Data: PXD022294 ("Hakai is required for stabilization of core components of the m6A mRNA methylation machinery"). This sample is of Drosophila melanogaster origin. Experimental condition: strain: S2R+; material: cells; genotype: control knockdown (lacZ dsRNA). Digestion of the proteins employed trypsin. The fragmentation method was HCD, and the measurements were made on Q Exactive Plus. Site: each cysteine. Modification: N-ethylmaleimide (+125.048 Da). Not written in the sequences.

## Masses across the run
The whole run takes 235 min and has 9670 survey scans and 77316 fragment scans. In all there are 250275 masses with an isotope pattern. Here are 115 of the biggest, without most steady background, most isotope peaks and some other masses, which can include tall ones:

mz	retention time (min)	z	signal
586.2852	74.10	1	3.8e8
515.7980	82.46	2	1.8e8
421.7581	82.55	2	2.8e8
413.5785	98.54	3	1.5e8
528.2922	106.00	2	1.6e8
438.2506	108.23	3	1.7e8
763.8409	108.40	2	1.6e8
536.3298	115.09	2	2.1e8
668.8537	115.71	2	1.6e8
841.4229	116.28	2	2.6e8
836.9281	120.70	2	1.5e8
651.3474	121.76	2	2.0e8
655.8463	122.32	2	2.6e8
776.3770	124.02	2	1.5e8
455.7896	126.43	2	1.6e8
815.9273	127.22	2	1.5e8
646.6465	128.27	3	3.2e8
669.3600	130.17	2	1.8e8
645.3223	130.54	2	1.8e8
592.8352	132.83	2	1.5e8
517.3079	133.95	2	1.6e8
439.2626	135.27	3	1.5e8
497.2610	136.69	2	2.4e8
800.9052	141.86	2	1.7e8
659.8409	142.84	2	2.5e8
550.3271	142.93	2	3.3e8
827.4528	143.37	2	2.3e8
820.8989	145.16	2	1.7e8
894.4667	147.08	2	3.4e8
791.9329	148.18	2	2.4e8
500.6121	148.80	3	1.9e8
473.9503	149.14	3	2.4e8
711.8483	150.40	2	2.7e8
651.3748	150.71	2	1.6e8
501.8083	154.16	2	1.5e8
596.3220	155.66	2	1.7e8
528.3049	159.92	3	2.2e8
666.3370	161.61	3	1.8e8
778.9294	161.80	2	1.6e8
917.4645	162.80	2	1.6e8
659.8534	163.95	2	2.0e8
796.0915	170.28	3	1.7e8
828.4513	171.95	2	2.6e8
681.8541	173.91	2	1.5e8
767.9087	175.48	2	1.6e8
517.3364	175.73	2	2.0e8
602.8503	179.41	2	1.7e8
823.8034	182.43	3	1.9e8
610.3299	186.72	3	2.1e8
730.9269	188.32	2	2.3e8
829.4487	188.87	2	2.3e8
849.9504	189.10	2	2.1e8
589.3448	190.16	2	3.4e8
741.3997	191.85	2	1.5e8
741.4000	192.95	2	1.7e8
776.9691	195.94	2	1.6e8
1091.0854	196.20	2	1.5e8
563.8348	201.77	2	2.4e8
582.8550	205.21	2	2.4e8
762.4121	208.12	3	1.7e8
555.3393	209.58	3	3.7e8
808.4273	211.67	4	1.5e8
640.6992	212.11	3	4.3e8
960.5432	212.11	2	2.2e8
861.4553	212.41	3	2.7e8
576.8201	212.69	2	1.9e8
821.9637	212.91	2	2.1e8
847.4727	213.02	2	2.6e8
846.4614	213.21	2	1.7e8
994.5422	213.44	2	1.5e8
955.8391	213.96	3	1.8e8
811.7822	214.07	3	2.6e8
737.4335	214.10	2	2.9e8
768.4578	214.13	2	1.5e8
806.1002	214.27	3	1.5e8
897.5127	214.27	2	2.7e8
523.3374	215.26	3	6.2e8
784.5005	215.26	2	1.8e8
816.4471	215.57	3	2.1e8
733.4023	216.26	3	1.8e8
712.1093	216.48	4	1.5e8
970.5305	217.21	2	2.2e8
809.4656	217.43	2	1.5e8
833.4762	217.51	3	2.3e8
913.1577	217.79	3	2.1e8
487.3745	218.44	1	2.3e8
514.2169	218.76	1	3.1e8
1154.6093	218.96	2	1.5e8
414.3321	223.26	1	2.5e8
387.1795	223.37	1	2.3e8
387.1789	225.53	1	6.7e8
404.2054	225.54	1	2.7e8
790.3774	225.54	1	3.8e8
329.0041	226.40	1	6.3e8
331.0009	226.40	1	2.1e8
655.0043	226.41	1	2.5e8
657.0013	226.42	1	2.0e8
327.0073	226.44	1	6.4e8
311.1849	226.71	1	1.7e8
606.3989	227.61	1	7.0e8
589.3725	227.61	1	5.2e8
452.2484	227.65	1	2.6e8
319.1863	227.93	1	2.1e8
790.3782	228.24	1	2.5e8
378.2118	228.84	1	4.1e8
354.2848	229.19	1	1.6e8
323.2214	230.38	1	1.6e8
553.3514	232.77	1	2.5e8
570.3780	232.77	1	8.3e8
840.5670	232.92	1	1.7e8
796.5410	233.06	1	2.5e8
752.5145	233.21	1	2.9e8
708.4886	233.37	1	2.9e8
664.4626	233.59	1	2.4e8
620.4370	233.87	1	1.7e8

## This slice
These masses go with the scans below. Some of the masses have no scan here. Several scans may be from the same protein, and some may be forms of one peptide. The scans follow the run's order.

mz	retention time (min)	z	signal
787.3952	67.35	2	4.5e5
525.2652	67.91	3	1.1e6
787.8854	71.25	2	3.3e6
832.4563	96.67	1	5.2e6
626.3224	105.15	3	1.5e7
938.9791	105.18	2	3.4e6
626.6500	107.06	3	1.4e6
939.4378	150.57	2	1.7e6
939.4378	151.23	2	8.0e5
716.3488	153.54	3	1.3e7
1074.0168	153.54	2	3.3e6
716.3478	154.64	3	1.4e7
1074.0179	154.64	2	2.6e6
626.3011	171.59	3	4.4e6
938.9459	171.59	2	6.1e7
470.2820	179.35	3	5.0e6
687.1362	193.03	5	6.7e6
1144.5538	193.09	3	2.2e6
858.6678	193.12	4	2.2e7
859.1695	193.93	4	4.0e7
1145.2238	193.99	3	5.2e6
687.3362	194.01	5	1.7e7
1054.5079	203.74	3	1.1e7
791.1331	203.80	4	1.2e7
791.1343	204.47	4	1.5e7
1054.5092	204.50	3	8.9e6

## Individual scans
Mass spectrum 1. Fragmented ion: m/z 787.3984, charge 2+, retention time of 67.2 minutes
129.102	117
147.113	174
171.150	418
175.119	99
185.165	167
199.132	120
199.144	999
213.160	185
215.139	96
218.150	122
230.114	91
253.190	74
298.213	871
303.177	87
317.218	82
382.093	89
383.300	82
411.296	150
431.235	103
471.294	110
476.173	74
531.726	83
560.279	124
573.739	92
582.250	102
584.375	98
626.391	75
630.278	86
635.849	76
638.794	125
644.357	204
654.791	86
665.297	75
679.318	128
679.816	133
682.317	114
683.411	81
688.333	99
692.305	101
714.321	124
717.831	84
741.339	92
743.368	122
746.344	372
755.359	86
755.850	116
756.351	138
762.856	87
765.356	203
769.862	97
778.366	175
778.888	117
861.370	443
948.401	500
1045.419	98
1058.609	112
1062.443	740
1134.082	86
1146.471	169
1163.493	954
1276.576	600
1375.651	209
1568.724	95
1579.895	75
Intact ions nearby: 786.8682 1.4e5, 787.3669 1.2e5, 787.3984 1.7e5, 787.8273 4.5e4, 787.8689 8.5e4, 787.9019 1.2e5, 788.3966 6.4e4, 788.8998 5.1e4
Proposed peptide: VVVLTNSDGEEQQR
Posterior probability: 0.90
Alternative assignments: -
Source protein: E1 ubiquitin-activating enzyme (Uba1, Q8T0L3)
Peak assignments:
  171.150 a2
  175.119 y1
  185.165 VL-CO internal
  199.144 b2
  213.160 VL internal
  215.139 LT internal
  298.213 b3
  303.177 y2
  383.300 a4
  411.296 b4
  431.235 y3
  531.726 y9++
  560.279 y4
  573.739 y10-NH3++
  582.250 y10++
  626.391 b6
  630.278 y11-NH3++
  638.794 y11++
  679.318 y12-H2O++
  679.816 y12-NH3++
  688.333 y12++
  746.344 y6
  778.888 prec-NH3++
  861.370 y7
  948.401 y8
  1045.419 y9-NH3
  1062.443 y9
  1146.471 y10-NH3
  1163.493 y10
  1276.576 y11
  1375.651 y12

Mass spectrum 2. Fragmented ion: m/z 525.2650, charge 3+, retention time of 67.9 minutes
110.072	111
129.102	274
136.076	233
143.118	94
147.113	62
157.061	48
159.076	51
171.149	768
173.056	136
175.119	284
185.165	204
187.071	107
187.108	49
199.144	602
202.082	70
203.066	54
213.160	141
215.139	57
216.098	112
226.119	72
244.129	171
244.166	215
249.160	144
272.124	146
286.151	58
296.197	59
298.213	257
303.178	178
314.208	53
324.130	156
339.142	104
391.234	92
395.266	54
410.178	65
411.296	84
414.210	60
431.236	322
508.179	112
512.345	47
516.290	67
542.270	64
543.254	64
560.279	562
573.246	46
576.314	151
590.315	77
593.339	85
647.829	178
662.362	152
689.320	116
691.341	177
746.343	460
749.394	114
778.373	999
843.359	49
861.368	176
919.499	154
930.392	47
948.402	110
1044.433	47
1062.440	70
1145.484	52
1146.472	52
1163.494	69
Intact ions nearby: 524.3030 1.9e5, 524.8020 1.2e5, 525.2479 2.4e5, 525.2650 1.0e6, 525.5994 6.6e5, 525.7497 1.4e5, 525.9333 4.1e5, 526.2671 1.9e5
Same neutral mass as scan 1, at another charge. The peaks in common include that scan's y2, y3, y4, y6, y7, y8, y9 and y10.
Proposed peptide: VVVLTNSDGEEQQR
Posterior probability: 0.99
Alternative assignments: -
Source protein: E1 ubiquitin-activating enzyme (Uba1, Q8T0L3)
Peak assignments:
  159.076 GE-CO internal
  171.149 a2
  175.119 y1
  185.165 VL-CO internal
  187.071 GE internal
  199.144 b2
  202.082 NS internal
  203.066 SD internal
  213.160 VL internal
  215.139 LT internal
  216.098 TN internal
  286.151 y2-NH3
  296.197 VLT-H2O internal
  298.213 b3
  303.178 y2
  314.208 VLT internal
  411.296 b4
  414.210 y3-NH3
  431.236 y3
  512.345 b5
  542.270 y4-H2O
  543.254 y4-NH3
  560.279 y4
  573.246 y10-H2O++
  689.320 y5
  746.343 y6
  843.359 y7-H2O
  861.368 y7
  930.392 y8-H2O
  948.402 y8
  1044.433 y9-H2O
  1062.440 y9
  1145.484 y10-H2O
  1146.472 y10-NH3
  1163.494 y10
Looks chimeric with: DGVSDGQFPK, charge 2, m/z 525.25; its peaks: y1 147.113, b2 173.056, y2 244.166, b3 272.124, y3 391.234, y5 576.314, y6 691.341, y7 778.373

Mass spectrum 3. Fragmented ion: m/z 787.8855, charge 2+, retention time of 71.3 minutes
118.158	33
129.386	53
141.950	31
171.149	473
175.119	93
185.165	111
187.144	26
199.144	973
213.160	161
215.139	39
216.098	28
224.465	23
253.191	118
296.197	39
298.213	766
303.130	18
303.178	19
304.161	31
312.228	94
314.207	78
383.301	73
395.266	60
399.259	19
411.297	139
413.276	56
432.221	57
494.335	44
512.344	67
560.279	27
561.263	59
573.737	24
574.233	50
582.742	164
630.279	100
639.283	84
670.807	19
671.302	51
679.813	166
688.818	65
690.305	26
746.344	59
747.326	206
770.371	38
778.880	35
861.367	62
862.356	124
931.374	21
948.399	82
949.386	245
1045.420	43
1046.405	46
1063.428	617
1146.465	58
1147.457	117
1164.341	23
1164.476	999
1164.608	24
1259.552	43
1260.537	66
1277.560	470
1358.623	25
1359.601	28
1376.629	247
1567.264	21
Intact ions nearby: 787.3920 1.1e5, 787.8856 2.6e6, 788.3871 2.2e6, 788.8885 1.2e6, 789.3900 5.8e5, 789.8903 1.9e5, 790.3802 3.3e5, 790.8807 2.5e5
Relative to scan 1, this peptide measures about 0.97 Da heavier. Recurring here: scan 1's b2, b3, b4, y1 and y2. Shifted by that mass: scan 1's y3 to 432.221, y4 to 561.263, y6 to 747.326, y7 to 862.356, y8 to 949.386.
Proposed peptide: VVVLTNSDGEEQ[Deamidated]QR
Posterior probability: 0.50
Alternative assignments: VVVLTNSDGEEQQ[Deamidated]R (0.45)
The peaks do not settle the modification site.
Source protein: E1 ubiquitin-activating enzyme (Uba1, Q8T0L3)
Peak assignments, assuming the first:
  171.149 a2
  175.119 y1
  185.165 VL-CO internal
  187.144 LT-CO internal
  199.144 b2
  213.160 VL internal
  215.139 LT internal
  216.098 TN internal
  296.197 VLT-H2O internal
  298.213 b3
  303.130 TNS internal
  303.178 y2
  312.228 VVL internal
  314.207 VLT internal
  383.301 a4
  411.297 b4
  413.276 VVLT internal
  432.221 y3
  494.335 b5-H2O
  512.344 b5
  561.263 y4
  573.737 y10-H2O++
  574.233 y10-NH3++
  582.742 y10++
  630.279 y11-H2O++
  639.283 y11++
  679.813 y12-H2O++
  688.818 y12++
  690.305 y5
  747.326 y6
  778.880 prec-H2O++
  862.356 y7
  931.374 y8-H2O
  949.386 y8
  1045.420 y9-H2O
  1046.405 y9-NH3
  1063.428 y9
  1146.465 y10-H2O
  1147.457 y10-NH3
  1164.476 y10
  1259.552 y11-H2O
  1260.537 y11-NH3
  1277.560 y11
  1358.623 y12-H2O
  1359.601 y12-NH3
  1376.629 y12

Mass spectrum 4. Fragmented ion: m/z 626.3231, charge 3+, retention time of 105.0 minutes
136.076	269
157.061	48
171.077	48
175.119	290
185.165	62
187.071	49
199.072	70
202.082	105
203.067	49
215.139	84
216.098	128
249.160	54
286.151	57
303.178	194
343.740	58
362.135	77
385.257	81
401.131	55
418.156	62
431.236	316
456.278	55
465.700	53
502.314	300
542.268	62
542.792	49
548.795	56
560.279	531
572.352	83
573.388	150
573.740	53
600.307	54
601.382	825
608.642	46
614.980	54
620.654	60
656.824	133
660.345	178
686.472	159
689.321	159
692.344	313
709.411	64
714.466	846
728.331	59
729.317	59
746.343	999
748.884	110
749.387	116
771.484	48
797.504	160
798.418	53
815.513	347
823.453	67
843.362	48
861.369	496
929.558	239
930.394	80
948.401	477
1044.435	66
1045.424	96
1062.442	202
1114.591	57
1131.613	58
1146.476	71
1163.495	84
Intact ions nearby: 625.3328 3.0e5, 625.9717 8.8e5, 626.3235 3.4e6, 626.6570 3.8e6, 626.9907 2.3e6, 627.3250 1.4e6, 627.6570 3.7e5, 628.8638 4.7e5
Compared with scan 1, the neutral mass is about 303.17 Da heavier. The peaks in common include that scan's y2, y3, y4, y6, y7, y8, y9 and y10. Shifted by that mass: that scan's b2 to 502.314 (b4 here), b3 to 601.382 (b5 here), b4 to 714.466 (b6 here), b6 to 929.558 (b8 here).
Proposed peptide: FRVVVLTNSDGEEQQR
Posterior probability: 0.99
Alternative assignments: -
Source protein: E1 ubiquitin-activating enzyme (Uba1, Q8T0L3)
Peak assignments:
  175.119 y1
  187.071 GE internal
  202.082 NS internal
  203.067 SD internal
  215.139 LT internal
  216.098 TN internal
  286.151 y2-NH3
  303.178 y2
  418.156 TNSD internal
  431.236 y3
  456.278 b8-H2O++
  465.700 y8-H2O++
  502.314 b4
  542.268 y4-H2O
  560.279 y4
  573.388 a5
  573.740 y10-NH3++
  601.382 b5
  686.472 a6
  689.321 y5
  714.466 b6
  728.331 y6-H2O
  729.317 y6-NH3
  746.343 y6
  797.504 b7-H2O
  815.513 b7
  843.362 y7-H2O
  861.369 y7
  929.558 b8
  930.394 y8-H2O
  948.401 y8
  1044.435 y9-H2O
  1045.424 y9-NH3
  1062.442 y9
  1114.591 b10-NH3
  1131.613 b10
  1146.476 y10-NH3
  1163.495 y10

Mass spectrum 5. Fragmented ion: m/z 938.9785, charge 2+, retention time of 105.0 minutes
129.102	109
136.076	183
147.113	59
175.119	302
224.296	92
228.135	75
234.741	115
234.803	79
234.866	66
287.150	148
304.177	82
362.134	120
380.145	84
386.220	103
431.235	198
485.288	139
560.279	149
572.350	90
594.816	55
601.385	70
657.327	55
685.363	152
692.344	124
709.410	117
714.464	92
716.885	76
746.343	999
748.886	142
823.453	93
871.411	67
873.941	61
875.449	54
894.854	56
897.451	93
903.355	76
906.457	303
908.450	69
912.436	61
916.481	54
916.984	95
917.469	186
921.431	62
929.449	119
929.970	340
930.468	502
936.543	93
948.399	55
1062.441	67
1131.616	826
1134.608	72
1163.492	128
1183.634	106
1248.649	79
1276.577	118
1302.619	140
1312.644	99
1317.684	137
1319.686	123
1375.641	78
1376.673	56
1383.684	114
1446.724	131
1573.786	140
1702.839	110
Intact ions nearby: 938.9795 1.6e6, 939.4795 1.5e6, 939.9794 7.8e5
Same neutral mass as scan 4, at another charge and at about the same time. Shared peaks include that scan's b10, y1, y3, y4, y6, y8, y9 and y10.
Proposed peptide: FRVVVLTNSDGEEQQR
Posterior probability: 0.99
Alternative assignments: -
Source protein: E1 ubiquitin-activating enzyme (Uba1, Q8T0L3)
Peak assignments:
  175.119 y1
  287.150 b2-NH3
  304.177 b2
  386.220 b3-NH3
  431.235 y3
  485.288 b4-NH3
  560.279 y4
  594.816 b11++
  601.385 b5
  714.464 b6
  746.343 y6
  929.970 prec-H2O++
  930.468 prec-NH3++
  948.399 y8
  1062.441 y9
  1131.616 b10
  1163.492 y10
  1276.577 y11
  1317.684 b12
  1375.641 y12
  1446.724 b13
  1573.786 y14
  1702.839 b15

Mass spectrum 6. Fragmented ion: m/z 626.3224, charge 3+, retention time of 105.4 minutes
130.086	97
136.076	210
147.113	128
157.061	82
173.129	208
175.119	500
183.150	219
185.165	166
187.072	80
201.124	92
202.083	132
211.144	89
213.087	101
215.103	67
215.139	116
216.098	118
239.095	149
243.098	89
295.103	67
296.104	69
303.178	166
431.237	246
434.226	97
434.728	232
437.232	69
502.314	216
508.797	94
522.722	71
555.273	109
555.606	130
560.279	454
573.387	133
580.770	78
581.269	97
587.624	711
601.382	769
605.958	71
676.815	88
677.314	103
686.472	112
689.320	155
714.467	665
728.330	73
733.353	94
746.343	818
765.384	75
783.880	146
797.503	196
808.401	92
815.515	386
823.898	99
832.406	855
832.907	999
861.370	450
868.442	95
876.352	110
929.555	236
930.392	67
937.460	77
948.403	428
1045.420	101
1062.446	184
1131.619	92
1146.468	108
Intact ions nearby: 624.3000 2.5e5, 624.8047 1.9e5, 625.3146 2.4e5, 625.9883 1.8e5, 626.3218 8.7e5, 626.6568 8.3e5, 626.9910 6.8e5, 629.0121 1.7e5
Same precursor as scan 4 and at about the same time. Recurring here: that scan's y2, y3, y4, y5, y6, y7, y8 and y9.
Proposed peptide: FRVVVLTNSDGEEQQR
Posterior probability: 0.99
Alternative assignments: -
Source protein: E1 ubiquitin-activating enzyme (Uba1, Q8T0L3)
Peak assignments:
  175.119 y1
  187.072 GE internal
  202.083 NS internal
  215.139 LT internal
  216.098 TN internal
  303.178 y2
  431.237 y3
  502.314 b4
  508.797 b9++
  522.722 y9-H2O++
  560.279 y4
  573.387 a5
  601.382 b5
  686.472 a6
  689.320 y5
  714.467 b6
  728.330 y6-H2O
  746.343 y6
  797.503 b7-H2O
  815.515 b7
  861.370 y7
  929.555 b8
  930.392 y8-H2O
  948.403 y8
  1045.420 y9-NH3
  1062.446 y9
  1131.619 b10
  1146.468 y10-NH3

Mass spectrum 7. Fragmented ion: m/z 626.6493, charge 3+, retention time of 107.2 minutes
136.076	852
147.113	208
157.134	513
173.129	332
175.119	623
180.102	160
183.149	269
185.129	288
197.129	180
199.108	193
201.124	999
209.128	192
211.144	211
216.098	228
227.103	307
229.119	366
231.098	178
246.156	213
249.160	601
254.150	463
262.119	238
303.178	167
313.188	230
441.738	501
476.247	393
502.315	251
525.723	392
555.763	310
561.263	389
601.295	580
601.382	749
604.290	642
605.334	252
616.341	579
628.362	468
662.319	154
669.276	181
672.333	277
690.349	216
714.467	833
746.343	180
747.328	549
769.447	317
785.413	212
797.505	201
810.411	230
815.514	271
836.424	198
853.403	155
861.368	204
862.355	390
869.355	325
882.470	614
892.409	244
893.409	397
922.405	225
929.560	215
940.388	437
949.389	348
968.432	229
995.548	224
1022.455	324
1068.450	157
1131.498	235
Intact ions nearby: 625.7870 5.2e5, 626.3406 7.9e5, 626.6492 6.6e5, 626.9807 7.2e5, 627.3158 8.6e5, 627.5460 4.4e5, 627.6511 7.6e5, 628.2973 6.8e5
Compared with scan 4, the neutral mass is about 0.98 Da heavier. Recurring here: scan 4's b4, b5, b6, b7, b8, y1 and y2. Shifted by that mass: scan 4's y4 to 561.263, y6 to 747.328, y7 to 862.355, y8 to 949.389.
Proposed peptide: FRVVVLTNSDGEEQ[Deamidated]QR
Posterior probability: 0.85
Alternative assignments: FRVVVLTNSDGEEQQ[Deamidated]R (0.10)
The peaks do not settle the modification site.
Source protein: E1 ubiquitin-activating enzyme (Uba1, Q8T0L3)
Peak assignments, assuming the first:
  175.119 y1
  303.178 y2
  502.315 b4
  561.263 y4
  601.382 b5
  714.467 b6
  747.328 y6
  797.505 b7-H2O
  815.514 b7
  862.355 y7
  929.560 b8
  949.389 y8

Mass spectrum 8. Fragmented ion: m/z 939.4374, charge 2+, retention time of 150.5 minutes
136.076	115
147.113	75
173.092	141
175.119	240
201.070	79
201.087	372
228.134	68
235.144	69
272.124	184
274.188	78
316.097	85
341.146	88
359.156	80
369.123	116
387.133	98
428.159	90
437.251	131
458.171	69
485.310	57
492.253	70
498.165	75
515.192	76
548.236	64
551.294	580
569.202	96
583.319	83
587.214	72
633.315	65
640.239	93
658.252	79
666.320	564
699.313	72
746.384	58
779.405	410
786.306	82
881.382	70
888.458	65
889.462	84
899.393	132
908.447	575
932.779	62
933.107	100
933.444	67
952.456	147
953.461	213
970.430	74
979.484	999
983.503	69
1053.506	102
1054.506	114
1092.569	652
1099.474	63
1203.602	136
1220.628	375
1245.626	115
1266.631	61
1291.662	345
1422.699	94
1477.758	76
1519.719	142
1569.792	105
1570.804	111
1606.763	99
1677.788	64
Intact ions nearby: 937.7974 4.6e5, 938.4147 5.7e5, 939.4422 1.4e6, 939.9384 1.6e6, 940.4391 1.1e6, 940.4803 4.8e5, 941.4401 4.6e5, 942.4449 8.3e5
Proposed peptide: AEASCAQLAELN[Deamidated]NYVR
Posterior probability: 0.95
Alternative assignments: -
Source protein: E1 ubiquitin-activating enzyme (Uba1, Q8T0L3)
Peak assignments:
  136.076 imm(Y)
  173.092 a2
  175.119 y1
  201.087 b2
  272.124 b3
  274.188 y2
  316.097 SC internal
  341.146 b4-H2O
  359.156 b4
  369.123 ASC-H2O internal
  387.133 ASC internal
  428.159 CAQ internal
  437.251 y3
  458.171 ASCA internal
  515.192 SCAQ internal
  551.294 y4
  569.202 b5-H2O
  587.214 b5
  640.239 b6-H2O
  658.252 b6
  666.320 y5
  779.405 y6
  786.306 b7
  881.382 b8-H2O
  899.393 b8
  908.447 y7
  970.430 b9
  979.484 y8
  1092.569 y9
  1099.474 b10
  1203.602 y10-NH3
  1220.628 y10
  1291.662 y11
  1519.719 y12
  1606.763 y13
  1677.788 y14

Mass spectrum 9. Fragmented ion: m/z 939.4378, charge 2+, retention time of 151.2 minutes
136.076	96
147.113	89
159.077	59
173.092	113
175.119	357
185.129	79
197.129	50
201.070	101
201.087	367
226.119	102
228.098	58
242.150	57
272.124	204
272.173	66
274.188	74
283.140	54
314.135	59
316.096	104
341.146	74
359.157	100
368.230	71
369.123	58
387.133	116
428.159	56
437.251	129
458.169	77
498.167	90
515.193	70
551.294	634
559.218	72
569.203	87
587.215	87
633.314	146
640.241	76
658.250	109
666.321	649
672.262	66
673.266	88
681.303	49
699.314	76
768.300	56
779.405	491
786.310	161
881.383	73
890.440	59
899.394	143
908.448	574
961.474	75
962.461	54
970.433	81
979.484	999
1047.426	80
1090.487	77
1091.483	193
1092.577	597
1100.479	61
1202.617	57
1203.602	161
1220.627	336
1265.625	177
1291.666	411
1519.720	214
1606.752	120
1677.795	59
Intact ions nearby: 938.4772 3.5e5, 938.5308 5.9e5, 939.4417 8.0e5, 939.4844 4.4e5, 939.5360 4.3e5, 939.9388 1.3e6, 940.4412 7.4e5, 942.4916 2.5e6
Same precursor as scan 8. The peaks in common include scan 8's y7, y8, y9, y10, y11, y12, y13 and y14.
Proposed peptide: AEASCAQLAELN[Deamidated]NYVR
Posterior probability: 0.95
Alternative assignments: -
Source protein: E1 ubiquitin-activating enzyme (Uba1, Q8T0L3)
Peak assignments:
  136.076 imm(Y)
  159.077 AS internal
  173.092 a2
  175.119 y1
  185.129 LA internal
  201.087 b2
  242.150 QL internal
  272.124 b3
  274.188 y2
  316.096 SC internal
  341.146 b4-H2O
  359.157 b4
  369.123 ASC-H2O internal
  387.133 ASC internal
  428.159 CAQ internal
  437.251 y3
  458.169 ASCA internal
  515.193 SCAQ internal
  551.294 y4
  559.218 a5
  569.203 b5-H2O
  587.215 b5
  640.241 b6-H2O
  658.250 b6
  666.321 y5
  768.300 b7-H2O
  779.405 y6
  786.310 b7
  881.383 b8-H2O
  890.440 y7-H2O
  899.394 b8
  908.448 y7
  961.474 y8-H2O
  962.461 y8-NH3
  970.433 b9
  979.484 y8
  1092.577 y9
  1202.617 y10-H2O
  1203.602 y10-NH3
  1220.627 y10
  1291.666 y11
  1519.720 y12
  1606.752 y13
  1677.795 y14

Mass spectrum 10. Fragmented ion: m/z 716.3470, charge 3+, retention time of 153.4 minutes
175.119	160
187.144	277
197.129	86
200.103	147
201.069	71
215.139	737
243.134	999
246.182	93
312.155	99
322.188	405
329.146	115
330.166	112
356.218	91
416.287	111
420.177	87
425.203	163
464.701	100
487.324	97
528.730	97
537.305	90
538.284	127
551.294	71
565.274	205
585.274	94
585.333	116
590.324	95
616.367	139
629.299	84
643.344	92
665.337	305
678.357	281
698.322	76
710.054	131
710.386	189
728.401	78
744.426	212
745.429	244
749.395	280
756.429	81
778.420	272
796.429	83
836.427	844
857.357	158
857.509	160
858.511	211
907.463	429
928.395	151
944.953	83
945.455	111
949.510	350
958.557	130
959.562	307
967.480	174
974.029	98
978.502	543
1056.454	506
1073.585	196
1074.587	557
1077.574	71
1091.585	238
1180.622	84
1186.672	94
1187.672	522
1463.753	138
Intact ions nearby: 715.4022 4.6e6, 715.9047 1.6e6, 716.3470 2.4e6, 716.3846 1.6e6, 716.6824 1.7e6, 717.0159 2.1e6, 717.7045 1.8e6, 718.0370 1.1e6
Proposed peptide: NRAEASCAQLAELNNYVR
Posterior probability: 0.99
Alternative assignments: -
Source protein: E1 ubiquitin-activating enzyme (Uba1, Q8T0L3)
Peak assignments:
  175.119 y1
  420.177 b7-H2O++
  464.701 b8++
  528.730 b9++
  551.294 y4
  585.274 b10++
  629.299 b6
  665.337 y5
  778.420 y6
  857.357 b7
  907.463 y7
  928.395 b8
  978.502 y8
  1056.454 b9
  1091.585 y9
Looks chimeric with: QAELLKPTSTQISAIQDFR, charge 3, m/z 716.05; its peaks: b2 200.103, y2 322.188, b3 329.146, y4 565.274, y5 678.357, y6 749.395, y7 836.427, y8 949.510, y9 1077.574, y13 1463.753

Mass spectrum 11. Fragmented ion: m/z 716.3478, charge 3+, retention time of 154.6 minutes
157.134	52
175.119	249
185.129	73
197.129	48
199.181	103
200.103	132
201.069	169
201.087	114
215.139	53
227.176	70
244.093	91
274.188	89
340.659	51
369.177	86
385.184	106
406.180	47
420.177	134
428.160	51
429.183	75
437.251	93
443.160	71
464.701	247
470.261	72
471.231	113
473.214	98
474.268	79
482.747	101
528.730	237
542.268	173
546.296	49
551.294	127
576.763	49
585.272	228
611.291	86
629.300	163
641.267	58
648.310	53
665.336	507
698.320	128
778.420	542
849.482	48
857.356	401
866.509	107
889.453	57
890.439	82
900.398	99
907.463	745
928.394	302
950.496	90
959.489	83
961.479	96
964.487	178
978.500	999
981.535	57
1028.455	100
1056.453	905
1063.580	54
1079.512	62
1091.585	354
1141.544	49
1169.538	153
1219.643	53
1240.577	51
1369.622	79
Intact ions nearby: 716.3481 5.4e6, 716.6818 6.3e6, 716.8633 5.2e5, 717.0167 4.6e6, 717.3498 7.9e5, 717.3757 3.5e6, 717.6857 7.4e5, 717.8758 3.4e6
Same precursor as scan 10. Recurring here: that scan's b10++, y1, y4, y5, y6, y7, y8 and y9.
Proposed peptide: NRAEASCAQLAELNNYVR
Posterior probability: 0.99
Alternative assignments: -
Source protein: E1 ubiquitin-activating enzyme (Uba1, Q8T0L3)
Peak assignments:
  157.134 LA-CO internal
  175.119 y1
  185.129 LA internal
  200.103 AQ internal
  201.087 AE internal
  274.188 y2
  420.177 b7-H2O++
  428.160 CAQ internal
  429.183 b7++
  437.251 y3
  464.701 b8++
  471.231 b4
  528.730 b9++
  542.268 b5
  546.296 y9++
  551.294 y4
  576.763 b10-NH3++
  585.272 b10++
  611.291 b6-H2O
  629.300 b6
  648.310 y5-NH3
  665.336 y5
  778.420 y6
  857.356 b7
  889.453 y7-H2O
  890.439 y7-NH3
  900.398 a8
  907.463 y7
  928.394 b8
  961.479 y8-NH3
  978.500 y8
  1028.455 a9
  1056.453 b9
  1091.585 y9
  1141.544 a10
  1169.538 b10
  1219.643 y10
  1240.577 b11
  1369.622 b12

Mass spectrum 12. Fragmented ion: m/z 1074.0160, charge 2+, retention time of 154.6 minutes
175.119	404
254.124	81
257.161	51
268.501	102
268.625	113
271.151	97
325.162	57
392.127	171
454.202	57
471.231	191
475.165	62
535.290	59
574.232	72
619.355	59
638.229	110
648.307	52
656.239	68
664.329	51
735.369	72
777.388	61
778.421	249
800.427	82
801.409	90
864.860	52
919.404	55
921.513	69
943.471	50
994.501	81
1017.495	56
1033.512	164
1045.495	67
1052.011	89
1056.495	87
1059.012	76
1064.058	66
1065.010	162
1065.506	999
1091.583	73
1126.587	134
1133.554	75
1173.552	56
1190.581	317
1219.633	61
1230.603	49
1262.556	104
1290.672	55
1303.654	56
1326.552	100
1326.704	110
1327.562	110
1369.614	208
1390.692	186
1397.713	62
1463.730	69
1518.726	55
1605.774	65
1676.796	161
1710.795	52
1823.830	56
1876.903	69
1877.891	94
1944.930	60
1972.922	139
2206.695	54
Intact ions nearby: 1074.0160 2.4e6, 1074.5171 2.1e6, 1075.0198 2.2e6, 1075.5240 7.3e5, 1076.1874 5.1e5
Same neutral mass as scan 10, in a different charge state. Shared peaks include that scan's y1, y6 and y9.
Proposed peptide: NRAEASCAQLAELNNYVR
Posterior probability: 0.99
Alternative assignments: -
Source protein: E1 ubiquitin-activating enzyme (Uba1, Q8T0L3)
Peak assignments:
  175.119 y1
  254.124 b2-NH3
  257.161 y2-NH3
  271.151 b2
  325.162 b3-NH3
  454.202 b4-NH3
  471.231 b4
  648.307 y5-NH3
  778.421 y6
  1065.010 prec-H2O++
  1065.506 prec-NH3++
  1091.583 y9
  1219.633 y10
  1290.672 y11
  1369.614 b12
  1518.726 y12
  1605.774 y13
  1676.796 y14
  1710.795 b15
  1876.903 y16
  1877.891 y16 isotope
  1944.930 a17
  1972.922 b17

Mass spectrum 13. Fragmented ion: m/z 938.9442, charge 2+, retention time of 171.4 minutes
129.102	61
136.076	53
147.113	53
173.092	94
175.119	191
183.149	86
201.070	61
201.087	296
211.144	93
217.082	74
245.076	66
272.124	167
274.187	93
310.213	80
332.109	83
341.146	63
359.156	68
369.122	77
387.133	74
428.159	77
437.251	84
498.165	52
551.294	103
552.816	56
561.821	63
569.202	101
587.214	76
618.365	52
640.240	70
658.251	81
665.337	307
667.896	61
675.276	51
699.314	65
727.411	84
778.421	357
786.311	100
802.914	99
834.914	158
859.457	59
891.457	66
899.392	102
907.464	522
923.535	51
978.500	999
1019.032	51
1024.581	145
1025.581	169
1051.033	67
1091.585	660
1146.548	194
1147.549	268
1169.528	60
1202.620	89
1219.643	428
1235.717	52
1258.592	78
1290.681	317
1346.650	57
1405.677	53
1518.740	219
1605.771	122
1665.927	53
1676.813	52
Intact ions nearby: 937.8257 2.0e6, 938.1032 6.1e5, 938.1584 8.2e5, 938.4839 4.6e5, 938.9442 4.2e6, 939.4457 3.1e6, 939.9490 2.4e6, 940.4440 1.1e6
Relative to scan 8, this peptide measures about 0.99 Da lighter. Shared peaks include that scan's b5, b6, b7, b8, y1, y2, y3 and y4. Moved by the same mass: that scan's y5 to 665.337, y6 to 778.421, y7 to 907.464, y8 to 978.500, y9 to 1091.585.
Proposed peptide: AEASCAQLAELNNYVR
Posterior probability: 0.99
Alternative assignments: -
Source protein: E1 ubiquitin-activating enzyme (Uba1, Q8T0L3)
Peak assignments:
  136.076 imm(Y)
  173.092 a2
  175.119 y1
  201.087 b2
  272.124 b3
  274.187 y2
  341.146 b4-H2O
  359.156 b4
  369.122 ASC-H2O internal
  387.133 ASC internal
  428.159 CAQ internal
  437.251 y3
  551.294 y4
  569.202 b5-H2O
  587.214 b5
  640.240 b6-H2O
  658.251 b6
  665.337 y5
  778.421 y6
  786.311 b7
  899.392 b8
  907.464 y7
  978.500 y8
  1091.585 y9
  1202.620 y10-NH3
  1219.643 y10
  1290.681 y11
  1518.740 y12
  1605.771 y13
  1676.813 y14

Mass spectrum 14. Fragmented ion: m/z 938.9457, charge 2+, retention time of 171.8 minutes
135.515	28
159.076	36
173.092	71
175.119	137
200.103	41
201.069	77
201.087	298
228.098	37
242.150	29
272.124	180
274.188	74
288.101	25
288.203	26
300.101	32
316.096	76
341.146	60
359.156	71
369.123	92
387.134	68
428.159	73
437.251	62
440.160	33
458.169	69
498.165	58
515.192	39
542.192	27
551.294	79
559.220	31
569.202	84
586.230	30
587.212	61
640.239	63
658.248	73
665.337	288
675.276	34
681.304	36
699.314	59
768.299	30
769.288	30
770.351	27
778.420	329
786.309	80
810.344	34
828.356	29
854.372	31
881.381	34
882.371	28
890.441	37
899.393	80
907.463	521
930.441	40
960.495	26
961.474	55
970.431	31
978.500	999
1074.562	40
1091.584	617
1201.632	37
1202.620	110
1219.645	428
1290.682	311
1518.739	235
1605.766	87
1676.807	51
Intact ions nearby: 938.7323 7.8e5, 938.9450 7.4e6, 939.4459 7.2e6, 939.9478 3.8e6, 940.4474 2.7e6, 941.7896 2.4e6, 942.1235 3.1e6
The same precursor as scan 13 and at about the same time. The peaks in common include scan 13's y7, y8, y9, y10, y11, y12, y13 and y14.
Proposed peptide: AEASCAQLAELNNYVR
Posterior probability: 0.99
Alternative assignments: -
Source protein: E1 ubiquitin-activating enzyme (Uba1, Q8T0L3)
Peak assignments:
  159.076 AS internal
  173.092 a2
  175.119 y1
  200.103 AQ internal
  201.087 b2
  242.150 QL internal
  272.124 b3
  274.188 y2
  288.101 SC-CO internal
  300.101 CA internal
  316.096 SC internal
  341.146 b4-H2O
  359.156 b4
  369.123 ASC-H2O internal
  387.134 ASC internal
  428.159 CAQ internal
  437.251 y3
  458.169 ASCA internal
  515.192 SCAQ internal
  551.294 y4
  559.220 a5
  569.202 b5-H2O
  587.212 b5
  640.239 b6-H2O
  658.248 b6
  665.337 y5
  768.299 b7-H2O
  769.288 b7-NH3
  778.420 y6
  786.309 b7
  881.381 b8-H2O
  882.371 b8-NH3
  890.441 y7-NH3
  899.393 b8
  907.463 y7
  930.441 prec-NH3++
  960.495 y8-H2O
  961.474 y8-NH3
  970.431 b9
  978.500 y8
  1074.562 y9-NH3
  1091.584 y9
  1201.632 y10-H2O
  1202.620 y10-NH3
  1219.645 y10
  1290.682 y11
  1518.739 y12
  1605.766 y13
  1676.807 y14

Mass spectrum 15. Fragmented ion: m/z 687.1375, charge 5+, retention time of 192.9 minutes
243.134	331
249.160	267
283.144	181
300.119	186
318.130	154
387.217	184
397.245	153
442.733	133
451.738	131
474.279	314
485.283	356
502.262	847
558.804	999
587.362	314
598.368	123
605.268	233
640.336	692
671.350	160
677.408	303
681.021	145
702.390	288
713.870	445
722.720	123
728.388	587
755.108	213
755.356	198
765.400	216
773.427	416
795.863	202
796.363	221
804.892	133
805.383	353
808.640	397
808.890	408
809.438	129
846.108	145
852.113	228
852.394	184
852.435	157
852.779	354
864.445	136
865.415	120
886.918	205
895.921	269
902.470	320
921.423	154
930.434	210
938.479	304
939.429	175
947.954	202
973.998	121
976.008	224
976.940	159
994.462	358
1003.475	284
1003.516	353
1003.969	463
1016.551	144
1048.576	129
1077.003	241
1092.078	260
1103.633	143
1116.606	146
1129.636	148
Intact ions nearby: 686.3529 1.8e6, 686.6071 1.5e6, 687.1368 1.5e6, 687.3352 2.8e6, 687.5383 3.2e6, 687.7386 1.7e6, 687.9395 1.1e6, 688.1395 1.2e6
Proposed peptide: SITLHDTATCGLHDLSSQFYLTEADIGKNR
Posterior probability: 0.90
Alternative assignments: -
Source protein: E1 ubiquitin-activating enzyme (Uba1, Q8T0L3)
Peak assignments:
  387.217 y7++
  397.245 b4-H2O
  442.733 y8-H2O++
  451.738 y8++
  474.279 y4
  502.262 y9++
  558.804 y10++
  587.362 y5
  640.336 y11++
  702.390 y6
  713.870 y12++
  773.427 y7
  795.863 b14++
  796.363 b14++ isotope
  886.918 b16-H2O++
  895.921 b16++
  902.470 y8
  930.434 b17-H2O++
  994.462 b18-H2O++
  1003.475 b18++
  1003.516 y9
  1003.969 b18++ isotope
  1077.003 b19++
  1116.606 y10

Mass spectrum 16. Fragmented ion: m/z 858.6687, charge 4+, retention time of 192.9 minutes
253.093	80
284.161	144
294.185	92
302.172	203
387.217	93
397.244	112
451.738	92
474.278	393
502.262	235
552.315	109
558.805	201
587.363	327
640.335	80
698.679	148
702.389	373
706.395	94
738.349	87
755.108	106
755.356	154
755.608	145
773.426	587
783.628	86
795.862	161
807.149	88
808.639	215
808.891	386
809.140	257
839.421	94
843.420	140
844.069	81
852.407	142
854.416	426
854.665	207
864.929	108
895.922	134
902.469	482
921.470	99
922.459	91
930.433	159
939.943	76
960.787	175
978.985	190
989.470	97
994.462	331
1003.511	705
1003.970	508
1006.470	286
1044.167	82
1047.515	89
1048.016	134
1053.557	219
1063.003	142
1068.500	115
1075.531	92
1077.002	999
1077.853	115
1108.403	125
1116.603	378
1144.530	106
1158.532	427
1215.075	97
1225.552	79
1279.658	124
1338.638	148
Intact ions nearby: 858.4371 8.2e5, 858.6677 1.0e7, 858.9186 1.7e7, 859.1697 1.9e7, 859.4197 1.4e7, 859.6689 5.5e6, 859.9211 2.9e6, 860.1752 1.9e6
Same neutral mass as scan 15, at another charge and at about the same time. Recurring here: that scan's y7++, y8, y8++, y9, y9++, y10, y10++ and y11++.
Proposed peptide: SITLHDTATCGLHDLSSQFYLTEADIGKNR
Posterior probability: 0.99
Alternative assignments: -
Source protein: E1 ubiquitin-activating enzyme (Uba1, Q8T0L3)
Peak assignments:
  253.093 HD internal
  284.161 b3-H2O
  294.185 y5++
  302.172 b3
  387.217 y7++
  397.244 b4-H2O
  451.738 y8++
  474.278 y4
  502.262 y9++
  552.315 b5
  558.805 y10++
  587.363 y5
  640.335 y11++
  698.679 y18+++
  702.389 y6
  738.349 b13++
  773.426 y7
  795.862 b14++
  808.639 y28++++
  808.891 y28++++ isotope
  809.140 y28++++ 2nd isotope
  839.421 b8
  844.069 b22+++
  852.407 b15++
  854.416 prec-NH3++++
  854.665 prec-NH3++++ isotope
  864.929 y15++
  895.922 b16++
  902.469 y8
  921.470 y16++
  930.433 b17-H2O++
  960.787 y25+++
  978.985 y17++
  994.462 b18-H2O++
  1003.511 y9
  1006.470 y26+++
  1044.167 y27+++
  1047.515 y18++
  1048.016 y18++ isotope
  1077.002 b19++
  1077.853 y28+++
  1116.603 y10
  1158.532 b20++
  1215.075 b21++
  1225.552 b11
  1279.658 y11
  1338.638 b12

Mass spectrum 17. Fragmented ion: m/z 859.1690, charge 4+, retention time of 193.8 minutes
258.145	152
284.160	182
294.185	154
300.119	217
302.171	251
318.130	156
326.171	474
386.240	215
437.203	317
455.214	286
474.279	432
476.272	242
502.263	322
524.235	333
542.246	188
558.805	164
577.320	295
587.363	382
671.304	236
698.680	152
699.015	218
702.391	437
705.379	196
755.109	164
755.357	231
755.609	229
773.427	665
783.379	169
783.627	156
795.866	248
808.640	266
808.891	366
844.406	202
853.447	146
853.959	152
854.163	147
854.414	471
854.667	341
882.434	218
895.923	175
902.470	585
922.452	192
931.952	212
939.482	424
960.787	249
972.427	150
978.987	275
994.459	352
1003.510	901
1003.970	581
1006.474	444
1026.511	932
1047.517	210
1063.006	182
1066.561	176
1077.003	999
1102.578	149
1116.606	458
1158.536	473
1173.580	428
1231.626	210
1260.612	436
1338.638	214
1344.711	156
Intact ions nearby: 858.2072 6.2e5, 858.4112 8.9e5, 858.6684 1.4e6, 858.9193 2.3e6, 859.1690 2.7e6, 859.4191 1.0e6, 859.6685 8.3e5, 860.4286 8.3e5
Proposed peptide: SITLHDTATCGLHDLSSQFYLTEADIGKNR isolated at M+2
Posterior probability: 0.99
Alternative assignments: -
Source protein: E1 ubiquitin-activating enzyme (Uba1, Q8T0L3)
Peak assignments:
  284.160 b3-H2O
  294.185 y5++
  302.171 b3
  474.279 y4
  502.263 y9++
  558.805 y10++
  587.363 y5
  698.680 y18+++
  699.015 y18+++ isotope
  702.391 y6
  773.427 y7
  783.379 y27++++
  783.627 y27++++ isotope
  795.866 b14++
  808.640 y28++++
  808.891 y28++++ isotope
  854.163 prec-H2O++++
  854.414 prec-NH3++++
  854.667 prec-NH3++++ isotope
  895.923 b16++
  902.470 y8
  922.452 y24+++
  960.787 y25+++
  978.987 y17++
  994.459 b18-H2O++
  1003.510 y9
  1006.474 y26+++
  1047.517 y18++
  1077.003 b19++
  1116.606 y10
  1158.536 b20++
  1338.638 b12

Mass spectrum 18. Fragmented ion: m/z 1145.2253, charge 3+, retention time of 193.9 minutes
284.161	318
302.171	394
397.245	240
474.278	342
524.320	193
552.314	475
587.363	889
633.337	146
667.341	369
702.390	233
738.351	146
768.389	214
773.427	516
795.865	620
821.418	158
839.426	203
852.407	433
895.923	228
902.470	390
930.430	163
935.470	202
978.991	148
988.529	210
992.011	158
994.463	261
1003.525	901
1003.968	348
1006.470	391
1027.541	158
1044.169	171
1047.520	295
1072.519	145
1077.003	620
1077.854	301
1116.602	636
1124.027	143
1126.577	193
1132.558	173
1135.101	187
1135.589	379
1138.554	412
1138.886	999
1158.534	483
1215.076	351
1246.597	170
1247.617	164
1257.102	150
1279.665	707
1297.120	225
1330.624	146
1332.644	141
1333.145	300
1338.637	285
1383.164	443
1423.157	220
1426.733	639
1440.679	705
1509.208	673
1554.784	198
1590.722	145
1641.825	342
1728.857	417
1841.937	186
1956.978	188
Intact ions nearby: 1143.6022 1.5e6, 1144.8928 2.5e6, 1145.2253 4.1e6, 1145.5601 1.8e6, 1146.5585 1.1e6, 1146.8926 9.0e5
Proposed peptide: SITLHDTATCGLHDLSSQFYLTEADIGKNR isolated at M+2
Posterior probability: 0.99
Alternative assignments: -
Source protein: E1 ubiquitin-activating enzyme (Uba1, Q8T0L3)
Peak assignments:
  284.161 b3-H2O
  302.171 b3
  397.245 b4-H2O
  474.278 y4
  524.320 a5
  552.314 b5
  587.363 y5
  667.341 b6
  702.390 y6
  738.351 b13++
  768.389 b7
  773.427 y7
  795.865 b14++
  821.418 y14++
  839.426 b8
  852.407 b15++
  895.923 b16++
  902.470 y8
  930.430 b17-H2O++
  978.991 y17++
  994.463 b18-H2O++
  1003.525 y9
  1044.169 y27+++
  1047.520 y18++
  1077.003 b19++
  1077.854 y28+++
  1116.602 y10
  1138.554 prec-H2O+++
  1138.886 prec-NH3+++
  1158.534 b20++
  1215.076 b21++
  1246.597 y21++
  1279.665 y11
  1297.120 y22++
  1332.644 y23++
  1333.145 y23++ isotope
  1338.637 b12
  1383.164 y24++
  1423.157 b25++
  1426.733 y12
  1440.679 y25++
  1509.208 y26++
  1554.784 y13
  1590.722 b14
  1641.825 y14
  1728.857 y15
  1841.937 y16
  1956.978 y17

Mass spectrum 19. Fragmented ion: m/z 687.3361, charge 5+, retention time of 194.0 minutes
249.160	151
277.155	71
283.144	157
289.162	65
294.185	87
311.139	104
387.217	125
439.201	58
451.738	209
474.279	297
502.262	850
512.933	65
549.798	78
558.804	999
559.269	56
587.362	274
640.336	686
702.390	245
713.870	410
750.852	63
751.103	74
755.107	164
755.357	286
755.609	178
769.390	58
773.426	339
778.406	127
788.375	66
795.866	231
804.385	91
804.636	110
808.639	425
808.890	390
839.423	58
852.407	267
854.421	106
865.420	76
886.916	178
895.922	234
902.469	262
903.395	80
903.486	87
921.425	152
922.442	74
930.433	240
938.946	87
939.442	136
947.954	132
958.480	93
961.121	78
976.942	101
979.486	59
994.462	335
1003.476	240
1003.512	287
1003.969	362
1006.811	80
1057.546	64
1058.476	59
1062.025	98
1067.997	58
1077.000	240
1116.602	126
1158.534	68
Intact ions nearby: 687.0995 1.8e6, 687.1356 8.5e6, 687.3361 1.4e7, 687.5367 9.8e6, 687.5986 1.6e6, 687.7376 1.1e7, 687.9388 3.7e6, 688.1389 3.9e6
Proposed peptide: SITLHDTATCGLHDLSSQFYLTEADIGKNR isolated at M+1
Posterior probability: 0.98
Alternative assignments: -
Source protein: E1 ubiquitin-activating enzyme (Uba1, Q8T0L3)
Peak assignments:
  249.160 YL-CO internal
  277.155 YL internal
  283.144 FY-CO internal
  289.162 y2
  294.185 y5++
  311.139 FY internal
  387.217 y7++
  439.201 QFY internal
  451.738 y8++
  474.279 y4
  502.262 y9++
  549.798 y10-H2O++
  558.804 y10++
  587.362 y5
  640.336 y11++
  702.390 y6
  713.870 y12++
  769.390 y13-NH3++
  773.426 y7
  795.866 b14++
  839.423 b8
  852.407 b15++
  886.916 b16-H2O++
  895.922 b16++
  902.469 y8
  922.442 y24+++
  930.433 b17-H2O++
  939.442 b17++
  994.462 b18-H2O++
  1003.476 b18++
  1003.512 y9
  1003.969 b18++ isotope
  1067.997 b19-H2O++
  1077.000 b19++
  1116.602 y10
  1158.534 b20++

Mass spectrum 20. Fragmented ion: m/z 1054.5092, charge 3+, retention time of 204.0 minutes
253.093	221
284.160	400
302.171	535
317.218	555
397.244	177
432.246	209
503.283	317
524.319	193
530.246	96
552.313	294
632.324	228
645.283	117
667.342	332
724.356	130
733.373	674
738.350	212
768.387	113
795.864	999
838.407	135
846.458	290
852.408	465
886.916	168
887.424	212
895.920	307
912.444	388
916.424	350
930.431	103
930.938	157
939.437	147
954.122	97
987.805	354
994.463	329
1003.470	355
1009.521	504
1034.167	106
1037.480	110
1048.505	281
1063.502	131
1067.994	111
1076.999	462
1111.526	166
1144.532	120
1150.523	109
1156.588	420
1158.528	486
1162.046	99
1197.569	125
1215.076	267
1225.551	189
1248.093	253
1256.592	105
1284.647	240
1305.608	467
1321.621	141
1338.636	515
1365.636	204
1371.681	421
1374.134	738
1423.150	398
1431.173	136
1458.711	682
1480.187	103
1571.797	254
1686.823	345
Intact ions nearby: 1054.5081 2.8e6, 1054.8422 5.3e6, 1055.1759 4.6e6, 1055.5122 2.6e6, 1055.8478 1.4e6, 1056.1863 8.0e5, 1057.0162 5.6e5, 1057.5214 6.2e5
Relative to scan 16, the neutral mass is about 270.14 Da lighter. The peaks in common include scan 16's b12, b13++, b14++, b15++, b16++, b19++, b20++ and b21++. Moved by the same mass: that scan's y5 to 317.218 (y3 here), y6 to 432.246 (y4 here), y7 to 503.283 (y5 here), y8 to 632.324 (y6 here), y9 to 733.373 (y7 here).
Proposed peptide: SITLHDTATCGLHDLSSQFYLTEADIGK
Posterior probability: 0.99
Alternative assignments: -
Source protein: E1 ubiquitin-activating enzyme (Uba1, Q8T0L3)
Peak assignments:
  253.093 HD internal
  284.160 b3-H2O
  302.171 b3
  317.218 y3
  397.244 b4-H2O
  432.246 y4
  503.283 y5
  524.319 a5
  552.313 b5
  632.324 y6
  667.342 b6
  733.373 y7
  738.350 b13++
  768.387 b7
  795.864 b14++
  846.458 y8
  852.408 b15++
  886.916 b16-H2O++
  887.424 b16-H2O++ isotope
  895.920 b16++
  912.444 y16++
  930.431 b17-H2O++
  930.938 b17-H2O++ isotope
  939.437 b17++
  954.122 y25+++
  987.805 y26+++
  994.463 b18-H2O++
  1003.470 b18++
  1009.521 y9
  1048.505 prec-H2O+++
  1067.994 b19-H2O++
  1076.999 b19++
  1111.526 y19++
  1150.523 b10-H2O
  1156.588 y10
  1158.528 b20++
  1162.046 y20++
  1197.569 y21++
  1215.076 b21++
  1225.551 b11
  1248.093 y22++
  1256.592 b22-H2O++
  1284.647 y11
  1305.608 y23++
  1338.636 b12
  1365.636 b24++
  1371.681 y12
  1374.134 y24++
  1423.150 b25++
  1458.711 y13
  1571.797 y14
  1686.823 y15

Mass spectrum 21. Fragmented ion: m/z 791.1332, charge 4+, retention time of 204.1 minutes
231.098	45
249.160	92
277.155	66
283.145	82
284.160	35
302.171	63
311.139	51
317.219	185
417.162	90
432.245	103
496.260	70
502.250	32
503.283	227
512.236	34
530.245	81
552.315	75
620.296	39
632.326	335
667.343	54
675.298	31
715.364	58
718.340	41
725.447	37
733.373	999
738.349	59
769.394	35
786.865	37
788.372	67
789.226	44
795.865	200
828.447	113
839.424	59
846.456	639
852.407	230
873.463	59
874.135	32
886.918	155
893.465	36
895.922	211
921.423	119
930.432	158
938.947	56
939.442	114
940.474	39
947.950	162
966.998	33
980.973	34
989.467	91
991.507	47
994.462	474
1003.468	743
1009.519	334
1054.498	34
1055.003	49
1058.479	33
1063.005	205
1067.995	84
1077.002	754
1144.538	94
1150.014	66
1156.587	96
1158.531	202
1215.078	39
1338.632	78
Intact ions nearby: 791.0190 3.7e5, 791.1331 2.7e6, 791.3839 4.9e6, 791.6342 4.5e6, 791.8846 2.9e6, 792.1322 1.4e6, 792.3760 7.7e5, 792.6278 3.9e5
Same neutral mass as scan 20, at another charge and at about the same time. Shared peaks include scan 20's y3, y4, y5, y6, y7, y8, y9 and y10.
Proposed peptide: SITLHDTATCGLHDLSSQFYLTEADIGK
Posterior probability: 0.99
Alternative assignments: -
Source protein: E1 ubiquitin-activating enzyme (Uba1, Q8T0L3)
Peak assignments:
  231.098 TE internal
  249.160 YL-CO internal
  277.155 YL internal
  283.145 FY-CO internal
  284.160 b3-H2O
  302.171 b3
  311.139 FY internal
  317.219 y3
  417.162 TEAD internal
  432.245 y4
  496.260 y9-H2O++
  503.283 y5
  552.315 b5
  632.326 y6
  667.343 b6
  715.364 y7-H2O
  718.340 b19+++
  733.373 y7
  738.349 b13++
  795.865 b14++
  828.447 y8-H2O
  839.424 b8
  846.456 y8
  852.407 b15++
  886.918 b16-H2O++
  895.922 b16++
  930.432 b17-H2O++
  939.442 b17++
  940.474 b9
  991.507 y9-H2O
  994.462 b18-H2O++
  1003.468 b18++
  1009.519 y9
  1067.995 b19-H2O++
  1077.002 b19++
  1150.014 b20-NH3++
  1156.587 y10
  1158.531 b20++
  1215.078 b21++
  1338.632 b12

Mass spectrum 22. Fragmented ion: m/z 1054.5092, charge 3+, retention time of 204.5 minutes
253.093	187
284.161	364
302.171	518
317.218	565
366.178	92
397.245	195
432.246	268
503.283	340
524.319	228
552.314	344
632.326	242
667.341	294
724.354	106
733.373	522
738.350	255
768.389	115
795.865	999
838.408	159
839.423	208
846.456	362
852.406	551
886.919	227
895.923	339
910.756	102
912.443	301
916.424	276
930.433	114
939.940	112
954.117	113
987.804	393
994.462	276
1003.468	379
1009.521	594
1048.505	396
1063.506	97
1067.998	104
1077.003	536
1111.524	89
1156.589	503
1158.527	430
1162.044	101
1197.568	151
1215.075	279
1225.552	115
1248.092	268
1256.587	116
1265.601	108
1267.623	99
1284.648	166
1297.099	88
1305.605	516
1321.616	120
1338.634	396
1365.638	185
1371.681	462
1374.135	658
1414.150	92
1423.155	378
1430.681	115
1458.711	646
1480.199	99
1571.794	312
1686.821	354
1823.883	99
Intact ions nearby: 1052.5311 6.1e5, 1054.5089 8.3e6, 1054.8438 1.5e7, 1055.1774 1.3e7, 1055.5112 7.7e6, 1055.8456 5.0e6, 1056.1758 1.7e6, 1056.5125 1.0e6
The same precursor as scan 20 and at about the same time. Shared peaks include that scan's y19++, y20++, y21++, y22++, y23++, y24++, y25+++ and y26+++.
Proposed peptide: SITLHDTATCGLHDLSSQFYLTEADIGK
Posterior probability: 0.99
Alternative assignments: -
Source protein: E1 ubiquitin-activating enzyme (Uba1, Q8T0L3)
Peak assignments:
  253.093 HD internal
  284.161 b3-H2O
  302.171 b3
  317.218 y3
  366.178 LHD internal
  397.245 b4-H2O
  432.246 y4
  503.283 y5
  524.319 a5
  552.314 b5
  632.326 y6
  667.341 b6
  733.373 y7
  738.350 b13++
  768.389 b7
  795.865 b14++
  839.423 b8
  846.456 y8
  852.406 b15++
  886.919 b16-H2O++
  895.923 b16++
  912.443 y16++
  930.433 b17-H2O++
  954.117 y25+++
  987.804 y26+++
  994.462 b18-H2O++
  1003.468 b18++
  1009.521 y9
  1048.505 prec-H2O+++
  1067.998 b19-H2O++
  1077.003 b19++
  1111.524 y19++
  1156.589 y10
  1158.527 b20++
  1162.044 y20++
  1197.568 y21++
  1215.075 b21++
  1225.552 b11
  1248.092 y22++
  1256.587 b22-H2O++
  1265.601 b22++
  1267.623 y11-NH3
  1284.648 y11
  1297.099 y23-NH3++
  1305.605 y23++
  1321.616 b23-NH3++
  1338.634 b12
  1365.638 b24++
  1371.681 y12
  1374.135 y24++
  1414.150 b25-H2O++
  1423.155 b25++
  1430.681 y25++
  1458.711 y13
  1571.794 y14
  1686.821 y15
  1823.883 y16

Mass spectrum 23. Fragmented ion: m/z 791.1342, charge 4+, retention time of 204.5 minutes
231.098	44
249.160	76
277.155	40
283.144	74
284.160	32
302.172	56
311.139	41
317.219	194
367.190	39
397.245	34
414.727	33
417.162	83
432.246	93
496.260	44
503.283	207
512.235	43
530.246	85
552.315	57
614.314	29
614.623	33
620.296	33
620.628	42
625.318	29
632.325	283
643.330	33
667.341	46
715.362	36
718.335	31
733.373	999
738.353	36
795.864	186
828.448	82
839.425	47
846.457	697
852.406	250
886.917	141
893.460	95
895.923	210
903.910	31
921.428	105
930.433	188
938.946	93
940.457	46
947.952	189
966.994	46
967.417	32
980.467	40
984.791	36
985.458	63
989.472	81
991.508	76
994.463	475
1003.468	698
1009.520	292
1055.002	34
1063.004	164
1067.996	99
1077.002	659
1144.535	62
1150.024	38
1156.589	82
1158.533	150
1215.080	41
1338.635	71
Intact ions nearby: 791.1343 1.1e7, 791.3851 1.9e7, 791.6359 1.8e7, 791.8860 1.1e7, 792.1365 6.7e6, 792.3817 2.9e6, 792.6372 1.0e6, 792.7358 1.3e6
The same neutral mass as scan 20, in a different charge state and at about the same time. The peaks in common include that scan's y3, y4, y5, y6, y7, y8, y9 and y10.
Proposed peptide: SITLHDTATCGLHDLSSQFYLTEADIGK
Posterior probability: 0.99
Alternative assignments: -
Source protein: E1 ubiquitin-activating enzyme (Uba1, Q8T0L3)
Peak assignments:
  231.098 TE internal
  249.160 YL-CO internal
  277.155 YL internal
  283.144 FY-CO internal
  284.160 b3-H2O
  302.172 b3
  311.139 FY internal
  317.219 y3
  367.190 y7++
  397.245 b4-H2O
  414.727 y8-H2O++
  417.162 TEAD internal
  432.246 y4
  496.260 y9-H2O++
  503.283 y5
  552.315 b5
  614.314 y6-H2O
  632.325 y6
  667.341 b6
  715.362 y7-H2O
  718.335 b19+++
  733.373 y7
  738.353 b13++
  795.864 b14++
  828.448 y8-H2O
  839.425 b8
  846.457 y8
  852.406 b15++
  886.917 b16-H2O++
  895.923 b16++
  930.433 b17-H2O++
  991.508 y9-H2O
  994.463 b18-H2O++
  1003.468 b18++
  1009.520 y9
  1067.996 b19-H2O++
  1077.002 b19++
  1150.024 b20-NH3++
  1156.589 y10
  1158.533 b20++
  1215.080 b21++
  1338.635 b12

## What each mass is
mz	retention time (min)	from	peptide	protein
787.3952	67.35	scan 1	VVVLTNSDGEEQQR	Uba1
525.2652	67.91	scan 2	VVVLTNSDGEEQQR	Uba1
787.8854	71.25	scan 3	VVVLTNSDGEEQ[Deamidated]QR (site uncertain)	Uba1
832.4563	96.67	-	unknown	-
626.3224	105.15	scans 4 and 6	FRVVVLTNSDGEEQQR	Uba1
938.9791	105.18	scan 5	FRVVVLTNSDGEEQQR	Uba1
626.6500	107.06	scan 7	FRVVVLTNSDGEEQ[Deamidated]QR (site uncertain)	Uba1
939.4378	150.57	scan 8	AEASCAQLAELN[Deamidated]NYVR	Uba1
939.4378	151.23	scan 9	AEASCAQLAELN[Deamidated]NYVR	Uba1
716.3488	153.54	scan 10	NRAEASCAQLAELNNYVR	Uba1
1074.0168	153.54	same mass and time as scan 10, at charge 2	NRAEASCAQLAELNNYVR	Uba1
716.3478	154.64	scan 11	NRAEASCAQLAELNNYVR	Uba1
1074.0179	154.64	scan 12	NRAEASCAQLAELNNYVR	Uba1
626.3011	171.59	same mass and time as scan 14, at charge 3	AEASCAQLAELNNYVR	Uba1
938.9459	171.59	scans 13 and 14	AEASCAQLAELNNYVR	Uba1
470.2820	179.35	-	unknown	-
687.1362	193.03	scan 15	SITLHDTATCGLHDLSSQFYLTEADIGKNR	Uba1
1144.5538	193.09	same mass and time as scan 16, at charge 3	SITLHDTATCGLHDLSSQFYLTEADIGKNR	Uba1
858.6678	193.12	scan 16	SITLHDTATCGLHDLSSQFYLTEADIGKNR	Uba1
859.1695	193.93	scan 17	SITLHDTATCGLHDLSSQFYLTEADIGKNR isolated at M+2	Uba1
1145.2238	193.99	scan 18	SITLHDTATCGLHDLSSQFYLTEADIGKNR isolated at M+2	Uba1
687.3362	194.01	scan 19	SITLHDTATCGLHDLSSQFYLTEADIGKNR isolated at M+1	Uba1
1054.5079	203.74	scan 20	SITLHDTATCGLHDLSSQFYLTEADIGK	Uba1
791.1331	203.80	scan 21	SITLHDTATCGLHDLSSQFYLTEADIGK	Uba1
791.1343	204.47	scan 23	SITLHDTATCGLHDLSSQFYLTEADIGK	Uba1
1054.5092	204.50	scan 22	SITLHDTATCGLHDLSSQFYLTEADIGK	Uba1

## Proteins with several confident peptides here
- Scans 1, 2, 3, 4, 5, 6, 7, 8, 9, 10, 11, 12, 13, 14, 15, 16, 17, 18, 19, 20, 21, 22 and 23: 6 peptides of E1 ubiquitin-activating enzyme (Uba1, Q8T0L3). These scans cover residues 243-288 and 304-319 of its 1191 residues.